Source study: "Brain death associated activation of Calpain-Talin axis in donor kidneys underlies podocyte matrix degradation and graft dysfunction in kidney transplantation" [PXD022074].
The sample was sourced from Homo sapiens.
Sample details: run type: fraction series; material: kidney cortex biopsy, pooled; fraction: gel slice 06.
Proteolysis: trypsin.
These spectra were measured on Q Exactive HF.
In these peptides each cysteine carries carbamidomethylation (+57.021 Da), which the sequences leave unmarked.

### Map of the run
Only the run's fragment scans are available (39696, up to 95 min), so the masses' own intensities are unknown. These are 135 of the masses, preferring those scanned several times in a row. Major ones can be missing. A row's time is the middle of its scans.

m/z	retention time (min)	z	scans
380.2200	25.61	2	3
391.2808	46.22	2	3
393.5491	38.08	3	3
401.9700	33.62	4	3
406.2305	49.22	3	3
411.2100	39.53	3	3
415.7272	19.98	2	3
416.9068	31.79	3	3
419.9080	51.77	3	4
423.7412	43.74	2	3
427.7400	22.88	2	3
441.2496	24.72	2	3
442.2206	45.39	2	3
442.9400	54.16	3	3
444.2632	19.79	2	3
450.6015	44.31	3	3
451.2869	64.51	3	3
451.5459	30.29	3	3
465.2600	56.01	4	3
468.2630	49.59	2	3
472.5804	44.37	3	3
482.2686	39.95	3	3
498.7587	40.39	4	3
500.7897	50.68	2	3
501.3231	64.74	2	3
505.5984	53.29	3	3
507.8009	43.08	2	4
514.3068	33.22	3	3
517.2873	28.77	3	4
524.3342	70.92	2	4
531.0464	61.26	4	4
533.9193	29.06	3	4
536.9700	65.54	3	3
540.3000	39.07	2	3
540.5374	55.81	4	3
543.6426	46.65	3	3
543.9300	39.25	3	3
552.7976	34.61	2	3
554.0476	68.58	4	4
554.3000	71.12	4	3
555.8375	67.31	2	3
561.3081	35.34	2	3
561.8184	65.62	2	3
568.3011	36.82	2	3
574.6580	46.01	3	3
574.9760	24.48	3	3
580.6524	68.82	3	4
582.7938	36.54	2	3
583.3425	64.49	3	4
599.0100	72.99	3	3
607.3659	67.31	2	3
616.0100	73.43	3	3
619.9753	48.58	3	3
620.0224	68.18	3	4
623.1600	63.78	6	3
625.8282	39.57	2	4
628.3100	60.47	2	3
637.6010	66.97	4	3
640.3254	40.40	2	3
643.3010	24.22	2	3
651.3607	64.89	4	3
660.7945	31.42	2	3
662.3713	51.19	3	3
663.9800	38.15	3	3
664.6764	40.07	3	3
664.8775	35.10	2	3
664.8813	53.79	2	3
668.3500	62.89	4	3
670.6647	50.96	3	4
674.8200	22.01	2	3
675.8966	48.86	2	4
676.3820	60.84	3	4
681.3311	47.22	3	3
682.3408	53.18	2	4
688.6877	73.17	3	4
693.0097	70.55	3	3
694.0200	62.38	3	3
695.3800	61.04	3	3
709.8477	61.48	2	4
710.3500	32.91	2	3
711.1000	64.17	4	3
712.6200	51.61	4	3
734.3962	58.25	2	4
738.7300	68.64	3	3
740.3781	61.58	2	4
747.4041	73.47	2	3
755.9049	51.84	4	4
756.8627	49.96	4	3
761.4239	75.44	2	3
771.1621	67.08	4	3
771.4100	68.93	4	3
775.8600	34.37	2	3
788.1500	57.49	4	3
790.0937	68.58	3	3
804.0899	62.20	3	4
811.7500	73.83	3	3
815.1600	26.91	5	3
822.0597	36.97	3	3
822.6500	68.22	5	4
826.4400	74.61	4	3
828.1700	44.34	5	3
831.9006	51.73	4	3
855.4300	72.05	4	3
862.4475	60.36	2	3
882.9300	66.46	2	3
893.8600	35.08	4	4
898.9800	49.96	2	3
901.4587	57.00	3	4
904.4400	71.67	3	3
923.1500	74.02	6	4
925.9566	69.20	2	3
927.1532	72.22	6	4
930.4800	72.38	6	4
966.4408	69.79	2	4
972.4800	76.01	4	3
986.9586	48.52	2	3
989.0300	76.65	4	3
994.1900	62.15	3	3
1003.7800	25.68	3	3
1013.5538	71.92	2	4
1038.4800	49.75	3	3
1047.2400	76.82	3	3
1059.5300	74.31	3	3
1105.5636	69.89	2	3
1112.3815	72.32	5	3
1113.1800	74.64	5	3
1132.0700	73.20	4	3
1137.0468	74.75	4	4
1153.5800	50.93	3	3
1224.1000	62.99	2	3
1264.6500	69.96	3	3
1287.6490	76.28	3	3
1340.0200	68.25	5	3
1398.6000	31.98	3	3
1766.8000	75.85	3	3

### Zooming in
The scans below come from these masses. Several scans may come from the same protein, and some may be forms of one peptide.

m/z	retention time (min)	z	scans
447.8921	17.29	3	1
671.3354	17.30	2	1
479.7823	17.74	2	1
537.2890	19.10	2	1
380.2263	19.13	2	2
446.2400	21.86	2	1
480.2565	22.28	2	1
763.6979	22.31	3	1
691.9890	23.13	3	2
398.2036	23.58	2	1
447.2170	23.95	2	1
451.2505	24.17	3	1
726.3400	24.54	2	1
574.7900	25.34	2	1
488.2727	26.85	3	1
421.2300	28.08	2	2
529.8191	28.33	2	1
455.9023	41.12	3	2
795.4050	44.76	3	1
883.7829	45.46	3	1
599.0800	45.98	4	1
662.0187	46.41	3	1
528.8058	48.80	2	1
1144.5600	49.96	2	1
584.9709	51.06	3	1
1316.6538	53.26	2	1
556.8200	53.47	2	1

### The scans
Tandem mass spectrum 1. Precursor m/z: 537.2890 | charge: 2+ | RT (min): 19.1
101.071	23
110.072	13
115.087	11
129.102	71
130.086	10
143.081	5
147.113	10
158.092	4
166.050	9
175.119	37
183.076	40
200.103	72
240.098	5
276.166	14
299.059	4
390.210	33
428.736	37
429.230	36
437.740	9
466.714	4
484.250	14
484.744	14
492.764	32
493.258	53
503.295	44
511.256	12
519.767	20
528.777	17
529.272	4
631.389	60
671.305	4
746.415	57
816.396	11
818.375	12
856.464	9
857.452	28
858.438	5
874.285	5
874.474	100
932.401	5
Interpreted peaks: 175.12 y1, 276.17 y2, 390.21 y3, 503.30 y4, 631.39 y5, 746.42 y6, 874.47 y7, 437.74 y7++, 200.10 b2, 158.09 y1-NH3, 856.46 y7-H2O, 857.45 y7-NH3, 428.74 y7-H2O++, 429.23 y7-NH3++, 492.76 y8-H2O++, 493.26 y8-NH3++, 183.08 b2-NH3, 528.78 precursor-NH3++, 101.07 imm Q
Assignment: AQQDKLNTR (0.99)

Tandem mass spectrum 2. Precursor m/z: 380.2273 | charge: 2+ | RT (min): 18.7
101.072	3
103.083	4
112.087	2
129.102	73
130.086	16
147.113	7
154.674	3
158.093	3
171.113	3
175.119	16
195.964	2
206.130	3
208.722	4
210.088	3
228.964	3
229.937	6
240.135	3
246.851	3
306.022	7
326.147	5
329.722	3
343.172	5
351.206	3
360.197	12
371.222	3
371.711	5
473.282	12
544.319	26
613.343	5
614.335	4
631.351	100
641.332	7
Interpreted peaks: 175.12 y1, 360.20 y3, 473.28 y4, 544.32 y5, 631.35 y6, 158.09 y1-NH3, 343.17 y3-NH3, 613.34 y6-H2O, 371.22 precursor-H2O++, 371.71 precursor-NH3++, 171.11 internal IG, 101.07 imm Q, 112.09 imm R-NH3
Assignment: KSAIGQR (0.99)

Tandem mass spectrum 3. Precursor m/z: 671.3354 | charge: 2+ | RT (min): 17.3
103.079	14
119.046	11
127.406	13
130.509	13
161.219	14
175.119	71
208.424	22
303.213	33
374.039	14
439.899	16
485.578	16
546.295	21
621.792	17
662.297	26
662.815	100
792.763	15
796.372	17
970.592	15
Interpreted peaks: 175.12 y1, 303.21 y2, 546.30 y4, 796.37 b8, 662.82 precursor-NH3++
Assignment: RGHAGTTDNEKR (0.90)

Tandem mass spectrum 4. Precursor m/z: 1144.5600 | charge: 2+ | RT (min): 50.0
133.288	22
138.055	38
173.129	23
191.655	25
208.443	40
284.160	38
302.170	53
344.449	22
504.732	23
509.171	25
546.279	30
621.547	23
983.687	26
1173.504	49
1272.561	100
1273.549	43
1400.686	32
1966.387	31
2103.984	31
Interpreted peaks: 546.28 y4, 1173.50 y9, 1272.56 y10, 1400.69 y11, 302.17 b3, 284.16 b3-H2O, 173.13 a2
Assignment: TVTINTEQKVSDFYDIEER with an M+1 precursor (0.85) or other (0.15)

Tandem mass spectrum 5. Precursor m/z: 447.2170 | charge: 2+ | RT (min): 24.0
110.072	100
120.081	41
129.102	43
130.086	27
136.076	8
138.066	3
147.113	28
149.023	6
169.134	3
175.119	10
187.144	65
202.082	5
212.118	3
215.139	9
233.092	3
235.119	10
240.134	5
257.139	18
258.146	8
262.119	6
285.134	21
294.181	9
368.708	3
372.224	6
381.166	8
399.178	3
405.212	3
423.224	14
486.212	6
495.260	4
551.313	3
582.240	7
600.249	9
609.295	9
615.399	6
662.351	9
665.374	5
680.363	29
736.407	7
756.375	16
Interpreted peaks: 147.11 y1, 294.18 y2, 495.26 y4, 609.30 y5, 756.38 y6, 285.13 b2, 399.18 b3, 486.21 b4, 600.25 b5, 129.10 y1-H2O, 130.09 y1-NH3, 381.17 b3-H2O, 582.24 b5-H2O, 257.14 a2, 202.08 internal NS, 262.12 internal FN, 110.07 imm H, 120.08 imm F
Assignment: HFNSNFK (0.99)

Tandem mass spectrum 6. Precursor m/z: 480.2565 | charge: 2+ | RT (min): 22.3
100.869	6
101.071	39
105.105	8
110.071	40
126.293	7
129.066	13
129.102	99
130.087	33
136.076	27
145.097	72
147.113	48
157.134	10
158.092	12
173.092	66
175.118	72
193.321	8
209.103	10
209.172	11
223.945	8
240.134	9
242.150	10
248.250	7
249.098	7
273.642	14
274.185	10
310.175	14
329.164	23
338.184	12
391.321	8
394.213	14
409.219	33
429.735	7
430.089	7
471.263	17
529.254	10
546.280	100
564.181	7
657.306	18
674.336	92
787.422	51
Interpreted peaks: 175.12 y1, 338.18 y2, 409.22 y3, 546.28 y4, 273.64 y4++, 674.34 y5, 787.42 y6, 394.21 y6++, 429.74 y7++, 173.09 b2, 158.09 y1-NH3, 529.25 y4-NH3, 657.31 y5-NH3, 329.16 y5-NH3++, 145.10 a2, 209.10 internal HA, 242.15 internal IQ, 101.07 imm Q, 110.07 imm H, 136.08 imm Y
Assignment: TAIQHAYR (0.99)

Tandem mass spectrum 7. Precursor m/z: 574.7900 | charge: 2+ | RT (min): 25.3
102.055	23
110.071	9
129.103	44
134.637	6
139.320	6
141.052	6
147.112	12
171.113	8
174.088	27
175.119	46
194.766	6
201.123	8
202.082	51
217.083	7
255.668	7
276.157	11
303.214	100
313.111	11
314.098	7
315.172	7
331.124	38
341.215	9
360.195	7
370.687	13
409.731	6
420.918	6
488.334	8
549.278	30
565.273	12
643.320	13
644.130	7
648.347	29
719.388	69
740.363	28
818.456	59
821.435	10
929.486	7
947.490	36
Interpreted peaks: 175.12 y1, 303.21 y2, 549.28 y4, 648.35 y5, 719.39 y6, 360.20 y6++, 818.46 y7, 409.73 y7++, 947.49 y8, 202.08 b2, 331.12 b3, 929.49 y8-H2O, 313.11 b3-H2O, 314.10 b3-NH3, 174.09 a2, 171.11 internal VA, 217.08 internal SE, 102.06 imm E
Assignment: NSEVAVMDKR (0.99)

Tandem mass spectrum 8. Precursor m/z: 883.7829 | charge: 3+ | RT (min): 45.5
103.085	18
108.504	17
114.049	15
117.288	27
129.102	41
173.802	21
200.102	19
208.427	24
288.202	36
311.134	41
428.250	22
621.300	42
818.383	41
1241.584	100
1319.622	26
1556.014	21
Interpreted peaks: 288.20 y2, 818.38 y7, 1241.58 y12, 621.30 y12++, 200.10 b2, 311.13 b3-NH3, 428.25 internal VNLT
Assignment: QAQVNLTVVDKPDPPAGTPCASDIR (0.60) or other (0.40)

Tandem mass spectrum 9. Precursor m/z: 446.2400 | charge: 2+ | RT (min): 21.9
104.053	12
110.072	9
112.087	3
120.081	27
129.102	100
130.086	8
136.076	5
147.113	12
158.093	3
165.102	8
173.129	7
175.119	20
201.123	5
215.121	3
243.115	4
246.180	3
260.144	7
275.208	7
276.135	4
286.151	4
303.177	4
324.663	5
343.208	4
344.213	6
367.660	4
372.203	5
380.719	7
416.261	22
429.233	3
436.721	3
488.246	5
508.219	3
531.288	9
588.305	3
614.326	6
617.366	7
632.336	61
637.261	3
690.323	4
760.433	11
Interpreted peaks: 175.12 y1, 303.18 y2, 416.26 y3, 531.29 y4, 632.34 y5, 760.43 y6, 380.72 y6++, 260.14 b2, 158.09 y1-NH3, 286.15 y2-NH3, 614.33 y5-H2O, 372.20 y6-NH3++, 243.12 b2-NH3, 104.05 imm M, 112.09 imm R-NH3
Assignment: MKTDIQR (0.99)

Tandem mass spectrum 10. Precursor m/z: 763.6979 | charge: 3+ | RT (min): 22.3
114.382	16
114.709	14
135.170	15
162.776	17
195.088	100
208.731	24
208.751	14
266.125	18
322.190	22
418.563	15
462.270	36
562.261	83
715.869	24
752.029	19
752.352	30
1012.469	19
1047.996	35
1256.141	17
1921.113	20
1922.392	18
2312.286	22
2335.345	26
Interpreted peaks: 462.27 y4, 1012.47 y19++, 1048.00 y20++, 195.09 b2, 266.13 b3
Assignment: GHAGTTDNEKRSESQGTAPAFK (0.60) or other (0.40)

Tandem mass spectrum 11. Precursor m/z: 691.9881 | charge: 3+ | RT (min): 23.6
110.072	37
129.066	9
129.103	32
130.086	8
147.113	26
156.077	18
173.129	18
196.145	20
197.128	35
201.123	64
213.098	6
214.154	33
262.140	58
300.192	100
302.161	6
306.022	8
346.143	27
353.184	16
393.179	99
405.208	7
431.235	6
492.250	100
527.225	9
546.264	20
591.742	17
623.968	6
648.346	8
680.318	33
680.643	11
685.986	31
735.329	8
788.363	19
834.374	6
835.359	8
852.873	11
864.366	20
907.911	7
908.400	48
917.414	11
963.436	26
Interpreted peaks: 147.11 y1, 405.21 y4, 735.33 y7, 864.37 y8, 963.44 y9, 546.26 y10++, 680.32 y12++, 788.36 y14++, 852.87 y15++, 129.10 y1-H2O, 130.09 y1-NH3, 907.91 y16-H2O++, 908.40 y16-NH3++, 353.18 b3-NH3, 834.37 b7-H2O, 835.36 b7-NH3, 214.15 a2, 685.99 precursor-H2O+++, 110.07 imm H
Assignment: QIQESEHMKVENSENGSK (0.99)

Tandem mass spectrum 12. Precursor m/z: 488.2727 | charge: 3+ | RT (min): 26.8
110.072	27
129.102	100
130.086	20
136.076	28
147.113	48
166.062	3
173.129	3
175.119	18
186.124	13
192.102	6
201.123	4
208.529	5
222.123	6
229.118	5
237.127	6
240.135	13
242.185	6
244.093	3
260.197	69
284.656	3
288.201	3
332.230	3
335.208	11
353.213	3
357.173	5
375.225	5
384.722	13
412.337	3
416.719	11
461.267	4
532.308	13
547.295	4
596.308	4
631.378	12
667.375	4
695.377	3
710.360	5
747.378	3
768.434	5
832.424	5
Interpreted peaks: 147.11 y1, 332.23 y3, 461.27 y4, 532.31 y5, 631.38 y6, 768.43 y7, 384.72 y7++, 240.14 b2, 353.21 b3, 596.31 b5, 695.38 b6, 832.42 b7, 416.72 b7++, 129.10 y1-H2O, 130.09 y1-NH3, 667.38 y12-H2O++, 222.12 b2-H2O, 335.21 b3-H2O, 186.12 internal GK, 242.19 internal KL, 244.09 internal QD, 110.07 imm H
Assignment: [Gln->pyro-Glu]-QKLQDVHVAEGKK (0.99)

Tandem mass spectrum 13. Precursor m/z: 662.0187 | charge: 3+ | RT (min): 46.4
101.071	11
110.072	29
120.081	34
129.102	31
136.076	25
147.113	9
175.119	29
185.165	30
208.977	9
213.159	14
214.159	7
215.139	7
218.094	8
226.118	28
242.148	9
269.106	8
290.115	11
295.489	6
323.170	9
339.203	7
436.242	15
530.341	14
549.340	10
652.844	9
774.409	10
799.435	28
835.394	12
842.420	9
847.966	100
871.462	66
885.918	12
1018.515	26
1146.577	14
Interpreted peaks: 175.12 y1, 530.34 y4, 774.41 y6, 871.46 y7, 436.24 y7++, 1018.52 y8, 1146.58 y9, 799.44 y13++, 847.97 y14++, 290.12 b3, 226.12 b3-CH4SO, 323.17 b4-CH4SO, 242.15 internal QI, 339.20 internal PQI, 549.34 internal PPQII, 101.07 imm Q, 120.08 imm F
Assignment: AAM[Oxidation]PPQIIQFPEDQKVR (0.99)

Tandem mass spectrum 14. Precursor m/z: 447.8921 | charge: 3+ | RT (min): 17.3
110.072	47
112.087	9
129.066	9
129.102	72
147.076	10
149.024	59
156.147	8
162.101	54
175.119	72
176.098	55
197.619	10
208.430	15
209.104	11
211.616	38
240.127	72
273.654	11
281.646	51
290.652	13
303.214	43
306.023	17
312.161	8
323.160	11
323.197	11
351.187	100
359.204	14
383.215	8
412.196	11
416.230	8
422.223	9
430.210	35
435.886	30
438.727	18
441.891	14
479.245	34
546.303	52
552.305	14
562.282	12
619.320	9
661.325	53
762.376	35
The same neutral mass as scan 3, in a different charge state and at about the same time. The peaks in common include scan 3's y1, y2 and y4.
Interpreted peaks: 175.12 y1, 303.21 y2, 546.30 y4, 273.65 y4++, 661.33 y5, 762.38 y6, 351.19 b3, 176.10 b3++, 422.22 b4, 211.62 b4++, 479.25 b5, 240.13 b5++, 290.65 b6++, 562.28 b6-H2O, 281.65 b6-H2O++, 323.20 a3, 441.89 precursor-H2O+++, 129.07 internal AG, 209.10 internal HA, 110.07 imm H, 112.09 imm R-NH3
Assignment: RGHAGTTDNEKR (0.99)

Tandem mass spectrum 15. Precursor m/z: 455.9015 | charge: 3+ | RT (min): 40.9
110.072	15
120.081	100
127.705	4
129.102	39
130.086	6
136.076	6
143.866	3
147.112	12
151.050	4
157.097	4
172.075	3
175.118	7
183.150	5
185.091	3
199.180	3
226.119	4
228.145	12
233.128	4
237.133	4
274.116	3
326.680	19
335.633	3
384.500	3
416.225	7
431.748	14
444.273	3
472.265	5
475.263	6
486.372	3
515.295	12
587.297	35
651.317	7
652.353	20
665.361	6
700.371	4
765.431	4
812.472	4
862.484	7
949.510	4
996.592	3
Interpreted peaks: 175.12 y1, 416.23 y4, 515.30 y5, 652.35 y6, 326.68 y6++, 765.43 y7, 862.48 y8, 431.75 y8++, 949.51 y9, 475.26 y9++, 157.10 internal PS-CO, 185.09 internal PS, 237.13 internal HV, 110.07 imm H, 120.08 imm F
Assignment: GDFPSPIHVSGPR (0.99)

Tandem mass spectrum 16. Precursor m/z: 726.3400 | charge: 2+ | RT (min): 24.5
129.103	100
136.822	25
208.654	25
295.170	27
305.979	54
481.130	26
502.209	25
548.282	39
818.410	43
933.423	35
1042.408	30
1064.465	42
Interpreted peaks: 548.28 y5, 818.41 y8, 933.42 y9, 1064.47 y10, 502.21 b4-NH3
Assignment: KMQMDGNVSGTQR (0.90)

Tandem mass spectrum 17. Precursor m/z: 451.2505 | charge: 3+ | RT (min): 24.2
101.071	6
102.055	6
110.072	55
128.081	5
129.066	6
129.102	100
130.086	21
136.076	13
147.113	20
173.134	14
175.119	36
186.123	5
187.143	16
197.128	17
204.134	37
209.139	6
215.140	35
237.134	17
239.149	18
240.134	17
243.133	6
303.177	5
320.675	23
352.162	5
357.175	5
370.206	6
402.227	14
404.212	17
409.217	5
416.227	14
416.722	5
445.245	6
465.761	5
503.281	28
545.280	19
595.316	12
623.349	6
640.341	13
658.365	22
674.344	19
Interpreted peaks: 147.11 y1, 204.13 y2, 404.21 y4, 503.28 y5, 640.34 y6, 320.68 y6++, 370.21 y7++, 129.10 y1-H2O, 130.09 y1-NH3, 186.12 y2-H2O, 239.15 b2-H2O, 240.13 b2-NH3, 595.32 b5-H2O, 416.23 b7-H2O++, 416.72 b7-NH3++, 465.76 b8-H2O++, 101.07 a1, 445.25 precursor-H2O+++, 209.14 internal VH-CO, 237.13 internal VH, 352.16 internal DVH, 357.18 internal LQD, 102.06 imm E, 110.07 imm H
Assignment: QKLQDVHVAEGK (0.99)

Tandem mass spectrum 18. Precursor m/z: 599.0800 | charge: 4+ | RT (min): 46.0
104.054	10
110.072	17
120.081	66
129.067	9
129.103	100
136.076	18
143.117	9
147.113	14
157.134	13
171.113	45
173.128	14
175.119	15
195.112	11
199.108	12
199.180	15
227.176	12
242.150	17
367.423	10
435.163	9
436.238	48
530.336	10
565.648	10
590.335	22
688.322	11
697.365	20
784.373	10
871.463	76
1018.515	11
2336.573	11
Interpreted peaks: 175.12 y1, 530.34 y4, 871.46 y7, 436.24 y7++, 1018.52 y8, 565.65 y14+++, 199.11 b2, 697.37 b7, 171.11 a2, 195.11 internal PP, 199.18 internal II-CO, 227.18 internal II, 242.15 internal QI, 104.05 imm M, 120.08 imm F
Assignment: TPPKAAMPPQIIQFPEDQKVR with an M+2 precursor (0.85) or other (0.15)

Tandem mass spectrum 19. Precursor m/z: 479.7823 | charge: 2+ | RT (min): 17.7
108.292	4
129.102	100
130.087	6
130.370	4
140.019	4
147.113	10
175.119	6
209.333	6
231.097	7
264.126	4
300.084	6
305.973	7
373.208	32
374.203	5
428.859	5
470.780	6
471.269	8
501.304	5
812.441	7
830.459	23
Interpreted peaks: 147.11 y1, 373.21 y3, 501.30 y4, 830.46 y7, 129.10 y1-H2O, 130.09 y1-NH3, 470.78 precursor-H2O++, 471.27 precursor-NH3++
Assignment: KTEVKPEK (0.99)

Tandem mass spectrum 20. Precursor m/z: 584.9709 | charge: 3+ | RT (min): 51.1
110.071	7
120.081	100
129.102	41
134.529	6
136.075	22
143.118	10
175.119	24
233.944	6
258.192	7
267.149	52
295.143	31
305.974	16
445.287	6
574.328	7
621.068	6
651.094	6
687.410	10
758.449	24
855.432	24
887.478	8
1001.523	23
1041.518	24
Interpreted peaks: 175.12 y1, 445.29 y4, 574.33 y5, 687.41 y6, 758.45 y7, 887.48 y8, 1001.52 y9, 295.14 b2, 267.15 a2, 120.08 imm F
Assignment: FFVADTANEALEAAKR (0.99)

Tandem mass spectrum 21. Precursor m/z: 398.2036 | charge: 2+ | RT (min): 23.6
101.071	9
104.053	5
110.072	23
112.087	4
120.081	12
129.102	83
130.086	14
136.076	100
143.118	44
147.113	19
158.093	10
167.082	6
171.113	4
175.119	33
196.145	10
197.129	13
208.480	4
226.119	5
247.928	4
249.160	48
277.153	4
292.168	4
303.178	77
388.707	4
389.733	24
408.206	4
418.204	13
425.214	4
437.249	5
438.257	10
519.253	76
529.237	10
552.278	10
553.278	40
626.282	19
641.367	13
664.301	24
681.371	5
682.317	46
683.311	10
Interpreted peaks: 175.12 y1, 303.18 y3, 418.20 y4, 519.25 y5, 682.32 y6, 277.15 b2, 158.09 y1-NH3, 664.30 y6-H2O, 249.16 a2, 112.09 imm R-NH3, 136.08 imm Y
Assignment: IYTDAGR (0.99)

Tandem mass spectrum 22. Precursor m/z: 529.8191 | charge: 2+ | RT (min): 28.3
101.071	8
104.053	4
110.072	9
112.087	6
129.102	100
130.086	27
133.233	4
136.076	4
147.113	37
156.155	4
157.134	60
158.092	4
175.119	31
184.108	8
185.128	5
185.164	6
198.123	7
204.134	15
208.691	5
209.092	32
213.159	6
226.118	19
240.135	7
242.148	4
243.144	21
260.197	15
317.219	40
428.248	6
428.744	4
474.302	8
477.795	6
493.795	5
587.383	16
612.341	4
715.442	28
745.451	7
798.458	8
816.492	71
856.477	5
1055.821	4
Interpreted peaks: 175.12 y1, 474.30 y4, 587.38 y5, 715.44 y6, 816.49 y7, 243.14 b2, 158.09 y1-NH3, 226.12 b2-NH3, 101.07 imm Q, 112.09 imm R-NH3
Assignment: NKTQISLVR (0.99)

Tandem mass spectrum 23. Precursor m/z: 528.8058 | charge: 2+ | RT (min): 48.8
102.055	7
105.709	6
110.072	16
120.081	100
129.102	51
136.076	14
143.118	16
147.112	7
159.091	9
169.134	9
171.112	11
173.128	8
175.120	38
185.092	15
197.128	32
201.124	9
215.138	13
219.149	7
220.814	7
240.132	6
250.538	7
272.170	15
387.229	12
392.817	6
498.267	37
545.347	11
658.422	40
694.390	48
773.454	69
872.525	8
Interpreted peaks: 175.12 y1, 545.35 y4, 658.42 y5, 773.45 y6, 387.23 y6++, 872.53 y7, 185.09 b2, 102.06 imm E
Assignment: [Acetyl]-AAVDLEKLR (0.99)

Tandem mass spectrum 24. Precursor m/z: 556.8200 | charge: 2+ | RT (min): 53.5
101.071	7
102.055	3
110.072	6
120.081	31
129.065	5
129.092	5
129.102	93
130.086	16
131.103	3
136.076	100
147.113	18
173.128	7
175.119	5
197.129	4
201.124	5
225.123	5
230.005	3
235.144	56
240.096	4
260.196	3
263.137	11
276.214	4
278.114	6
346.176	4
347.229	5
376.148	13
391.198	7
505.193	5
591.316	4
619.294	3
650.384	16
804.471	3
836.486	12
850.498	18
Interpreted peaks: 147.11 y1, 260.20 y2, 650.38 y5, 850.50 y7, 263.14 b2, 129.10 y1-H2O, 130.09 y1-NH3, 346.18 b3-H2O, 235.14 a2, 173.13 internal VT-CO, 201.12 internal VT, 278.11 internal YN, 391.20 internal YNL, 136.08 imm Y
Assignment: YVTVYNLIK (0.70) or other (0.30)

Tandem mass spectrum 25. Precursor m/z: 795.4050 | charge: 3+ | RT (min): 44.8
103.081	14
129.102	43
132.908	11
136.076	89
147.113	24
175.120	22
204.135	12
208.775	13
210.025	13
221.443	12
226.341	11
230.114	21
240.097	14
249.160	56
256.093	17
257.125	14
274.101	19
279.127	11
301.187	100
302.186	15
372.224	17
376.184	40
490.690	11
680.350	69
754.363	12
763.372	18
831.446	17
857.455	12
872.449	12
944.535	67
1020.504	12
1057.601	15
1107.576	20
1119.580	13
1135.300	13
Interpreted peaks: 147.11 y1, 204.14 y2, 301.19 y3, 372.22 y4, 857.46 y8, 1020.50 y9, 129.10 y1-H2O, 230.11 internal AAS, 136.08 imm Y
Assignment: KPQTVAASSIYSMYTQQQAPGK (0.90)

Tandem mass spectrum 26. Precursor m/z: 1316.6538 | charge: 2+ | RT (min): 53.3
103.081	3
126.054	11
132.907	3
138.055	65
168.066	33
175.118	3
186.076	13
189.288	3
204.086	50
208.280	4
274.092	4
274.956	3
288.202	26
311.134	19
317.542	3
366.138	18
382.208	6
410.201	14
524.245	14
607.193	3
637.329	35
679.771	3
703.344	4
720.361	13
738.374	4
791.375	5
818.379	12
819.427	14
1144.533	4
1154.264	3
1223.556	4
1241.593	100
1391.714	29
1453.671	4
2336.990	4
Interpreted peaks: 175.12 y1, 288.20 y2, 818.38 y7, 1144.53 y11, 1241.59 y12, 1453.67 y14, 311.13 b3, 410.20 b4, 524.25 b5, 637.33 b6, 738.37 b7, 1391.71 b13, 720.36 b7-H2O, 819.43 b8-H2O, 382.21 a4
Assignment: [Gln->pyro-Glu]-QAQVNLTVVDKPDPPAGTPCASDIR (0.99)

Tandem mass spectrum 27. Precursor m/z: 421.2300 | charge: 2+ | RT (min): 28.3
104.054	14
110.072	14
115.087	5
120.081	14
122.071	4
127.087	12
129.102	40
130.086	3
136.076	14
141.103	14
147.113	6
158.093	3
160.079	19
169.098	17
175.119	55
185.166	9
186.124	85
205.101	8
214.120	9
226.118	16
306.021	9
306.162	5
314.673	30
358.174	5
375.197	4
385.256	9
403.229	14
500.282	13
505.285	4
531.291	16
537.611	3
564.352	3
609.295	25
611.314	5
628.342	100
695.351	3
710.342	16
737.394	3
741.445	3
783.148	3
Interpreted peaks: 175.12 y1, 403.23 y3, 531.29 y4, 628.34 y5, 314.67 y5++, 214.12 b2, 158.09 y1-NH3, 611.31 y5-NH3, 306.16 y5-NH3++, 186.12 a2, 226.12 internal PQ
Assignment: NVPQIDR (0.95)

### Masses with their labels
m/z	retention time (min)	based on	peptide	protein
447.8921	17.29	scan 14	RGHAGTTDNEKR	MYLK
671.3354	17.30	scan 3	RGHAGTTDNEKR	MYLK
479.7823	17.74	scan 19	KTEVKPEK	USP8
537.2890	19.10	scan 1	AQQDKLNTR	SPTBN1
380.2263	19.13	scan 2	KSAIGQR	POLR2B
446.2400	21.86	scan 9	MKTDIQR	PFKL
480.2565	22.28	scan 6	TAIQHAYR	TPCN1
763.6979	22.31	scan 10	GHAGTTDNEKRSESQGTAPAFK (uncertain)	MYLK, if the peptide is right
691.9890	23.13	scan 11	QIQESEHMKVENSENGSK	MYLK
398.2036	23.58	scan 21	IYTDAGR	POLR2B
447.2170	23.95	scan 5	HFNSNFK	AOC1
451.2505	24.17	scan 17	QKLQDVHVAEGK	MYLK
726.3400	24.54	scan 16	KMQMDGNVSGTQR	PPFIA1
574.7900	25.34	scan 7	NSEVAVMDKR	TP53BP2
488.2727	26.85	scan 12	[Gln->pyro-Glu]-QKLQDVHVAEGKK	MYLK
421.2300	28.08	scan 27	NVPQIDR	USP8
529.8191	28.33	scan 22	NKTQISLVR	POLR2B
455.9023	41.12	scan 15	GDFPSPIHVSGPR	AOC1
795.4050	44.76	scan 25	KPQTVAASSIYSMYTQQQAPGK	TP53BP2
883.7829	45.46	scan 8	QAQVNLTVVDKPDPPAGTPCASDIR (uncertain)	MYLK, if the peptide is right
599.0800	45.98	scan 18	TPPKAAMPPQIIQFPEDQKVR with an M+2 precursor	MYLK
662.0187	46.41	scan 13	AAM[Oxidation]PPQIIQFPEDQKVR	MYLK
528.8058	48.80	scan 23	[Acetyl]-AAVDLEKLR	PFKL
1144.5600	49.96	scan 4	TVTINTEQKVSDFYDIEER with an M+1 precursor	MYLK
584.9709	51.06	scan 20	FFVADTANEALEAAKR	SUCLG2
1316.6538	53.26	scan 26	[Gln->pyro-Glu]-QAQVNLTVVDKPDPPAGTPCASDIR	MYLK
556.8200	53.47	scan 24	YVTVYNLIK (uncertain)	USP8, if the peptide is right

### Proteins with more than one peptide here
- Scans 2, 21 and 22: 3 peptides of DNA-directed RNA polymerase II subunit RPB2 (POLR2B, P30876). These scans cover residues 249-255, 614-620 and 1142-1150 of its 1174 residues.
- Scans 3, 4, 11, 12, 13, 14, 17, 18 and 26: 8 peptides of Myosin light chain kinase, smooth muscle (MYLK, Q15746). These scans cover residues 1079-1090, 1102-1114, 1230-1250, 1277-1294, 1320-1344 and 1451-1469 of its 1914 residues. Scans 8 and 10 may belong here too.
- Scans 5 and 15: 2 peptides of Diamine oxidase [copper-containing] (AOC1, P19801). These scans cover residues 289-301 and 430-436 of its 751 residues.
- Scans 7 and 25: 2 peptides of Apoptosis-stimulating of p53 protein 2 (TP53BP2, Q13625). These scans cover residues 295-304 and 600-621 of its 1128 residues.
- Scans 9 and 23: 2 peptides of ATP-dependent 6-phosphofructokinase, liver type (PFKL, P17858). These scans cover residues 2-10 and 615-621 of its 780 residues.
- Scans 19 and 27: 2 peptides of Ubiquitin carboxyl-terminal hydrolase 8 (USP8, P40818). These scans cover residues 23-30 and 403-409 of its 1118 residues. Scan 24 may belong here too.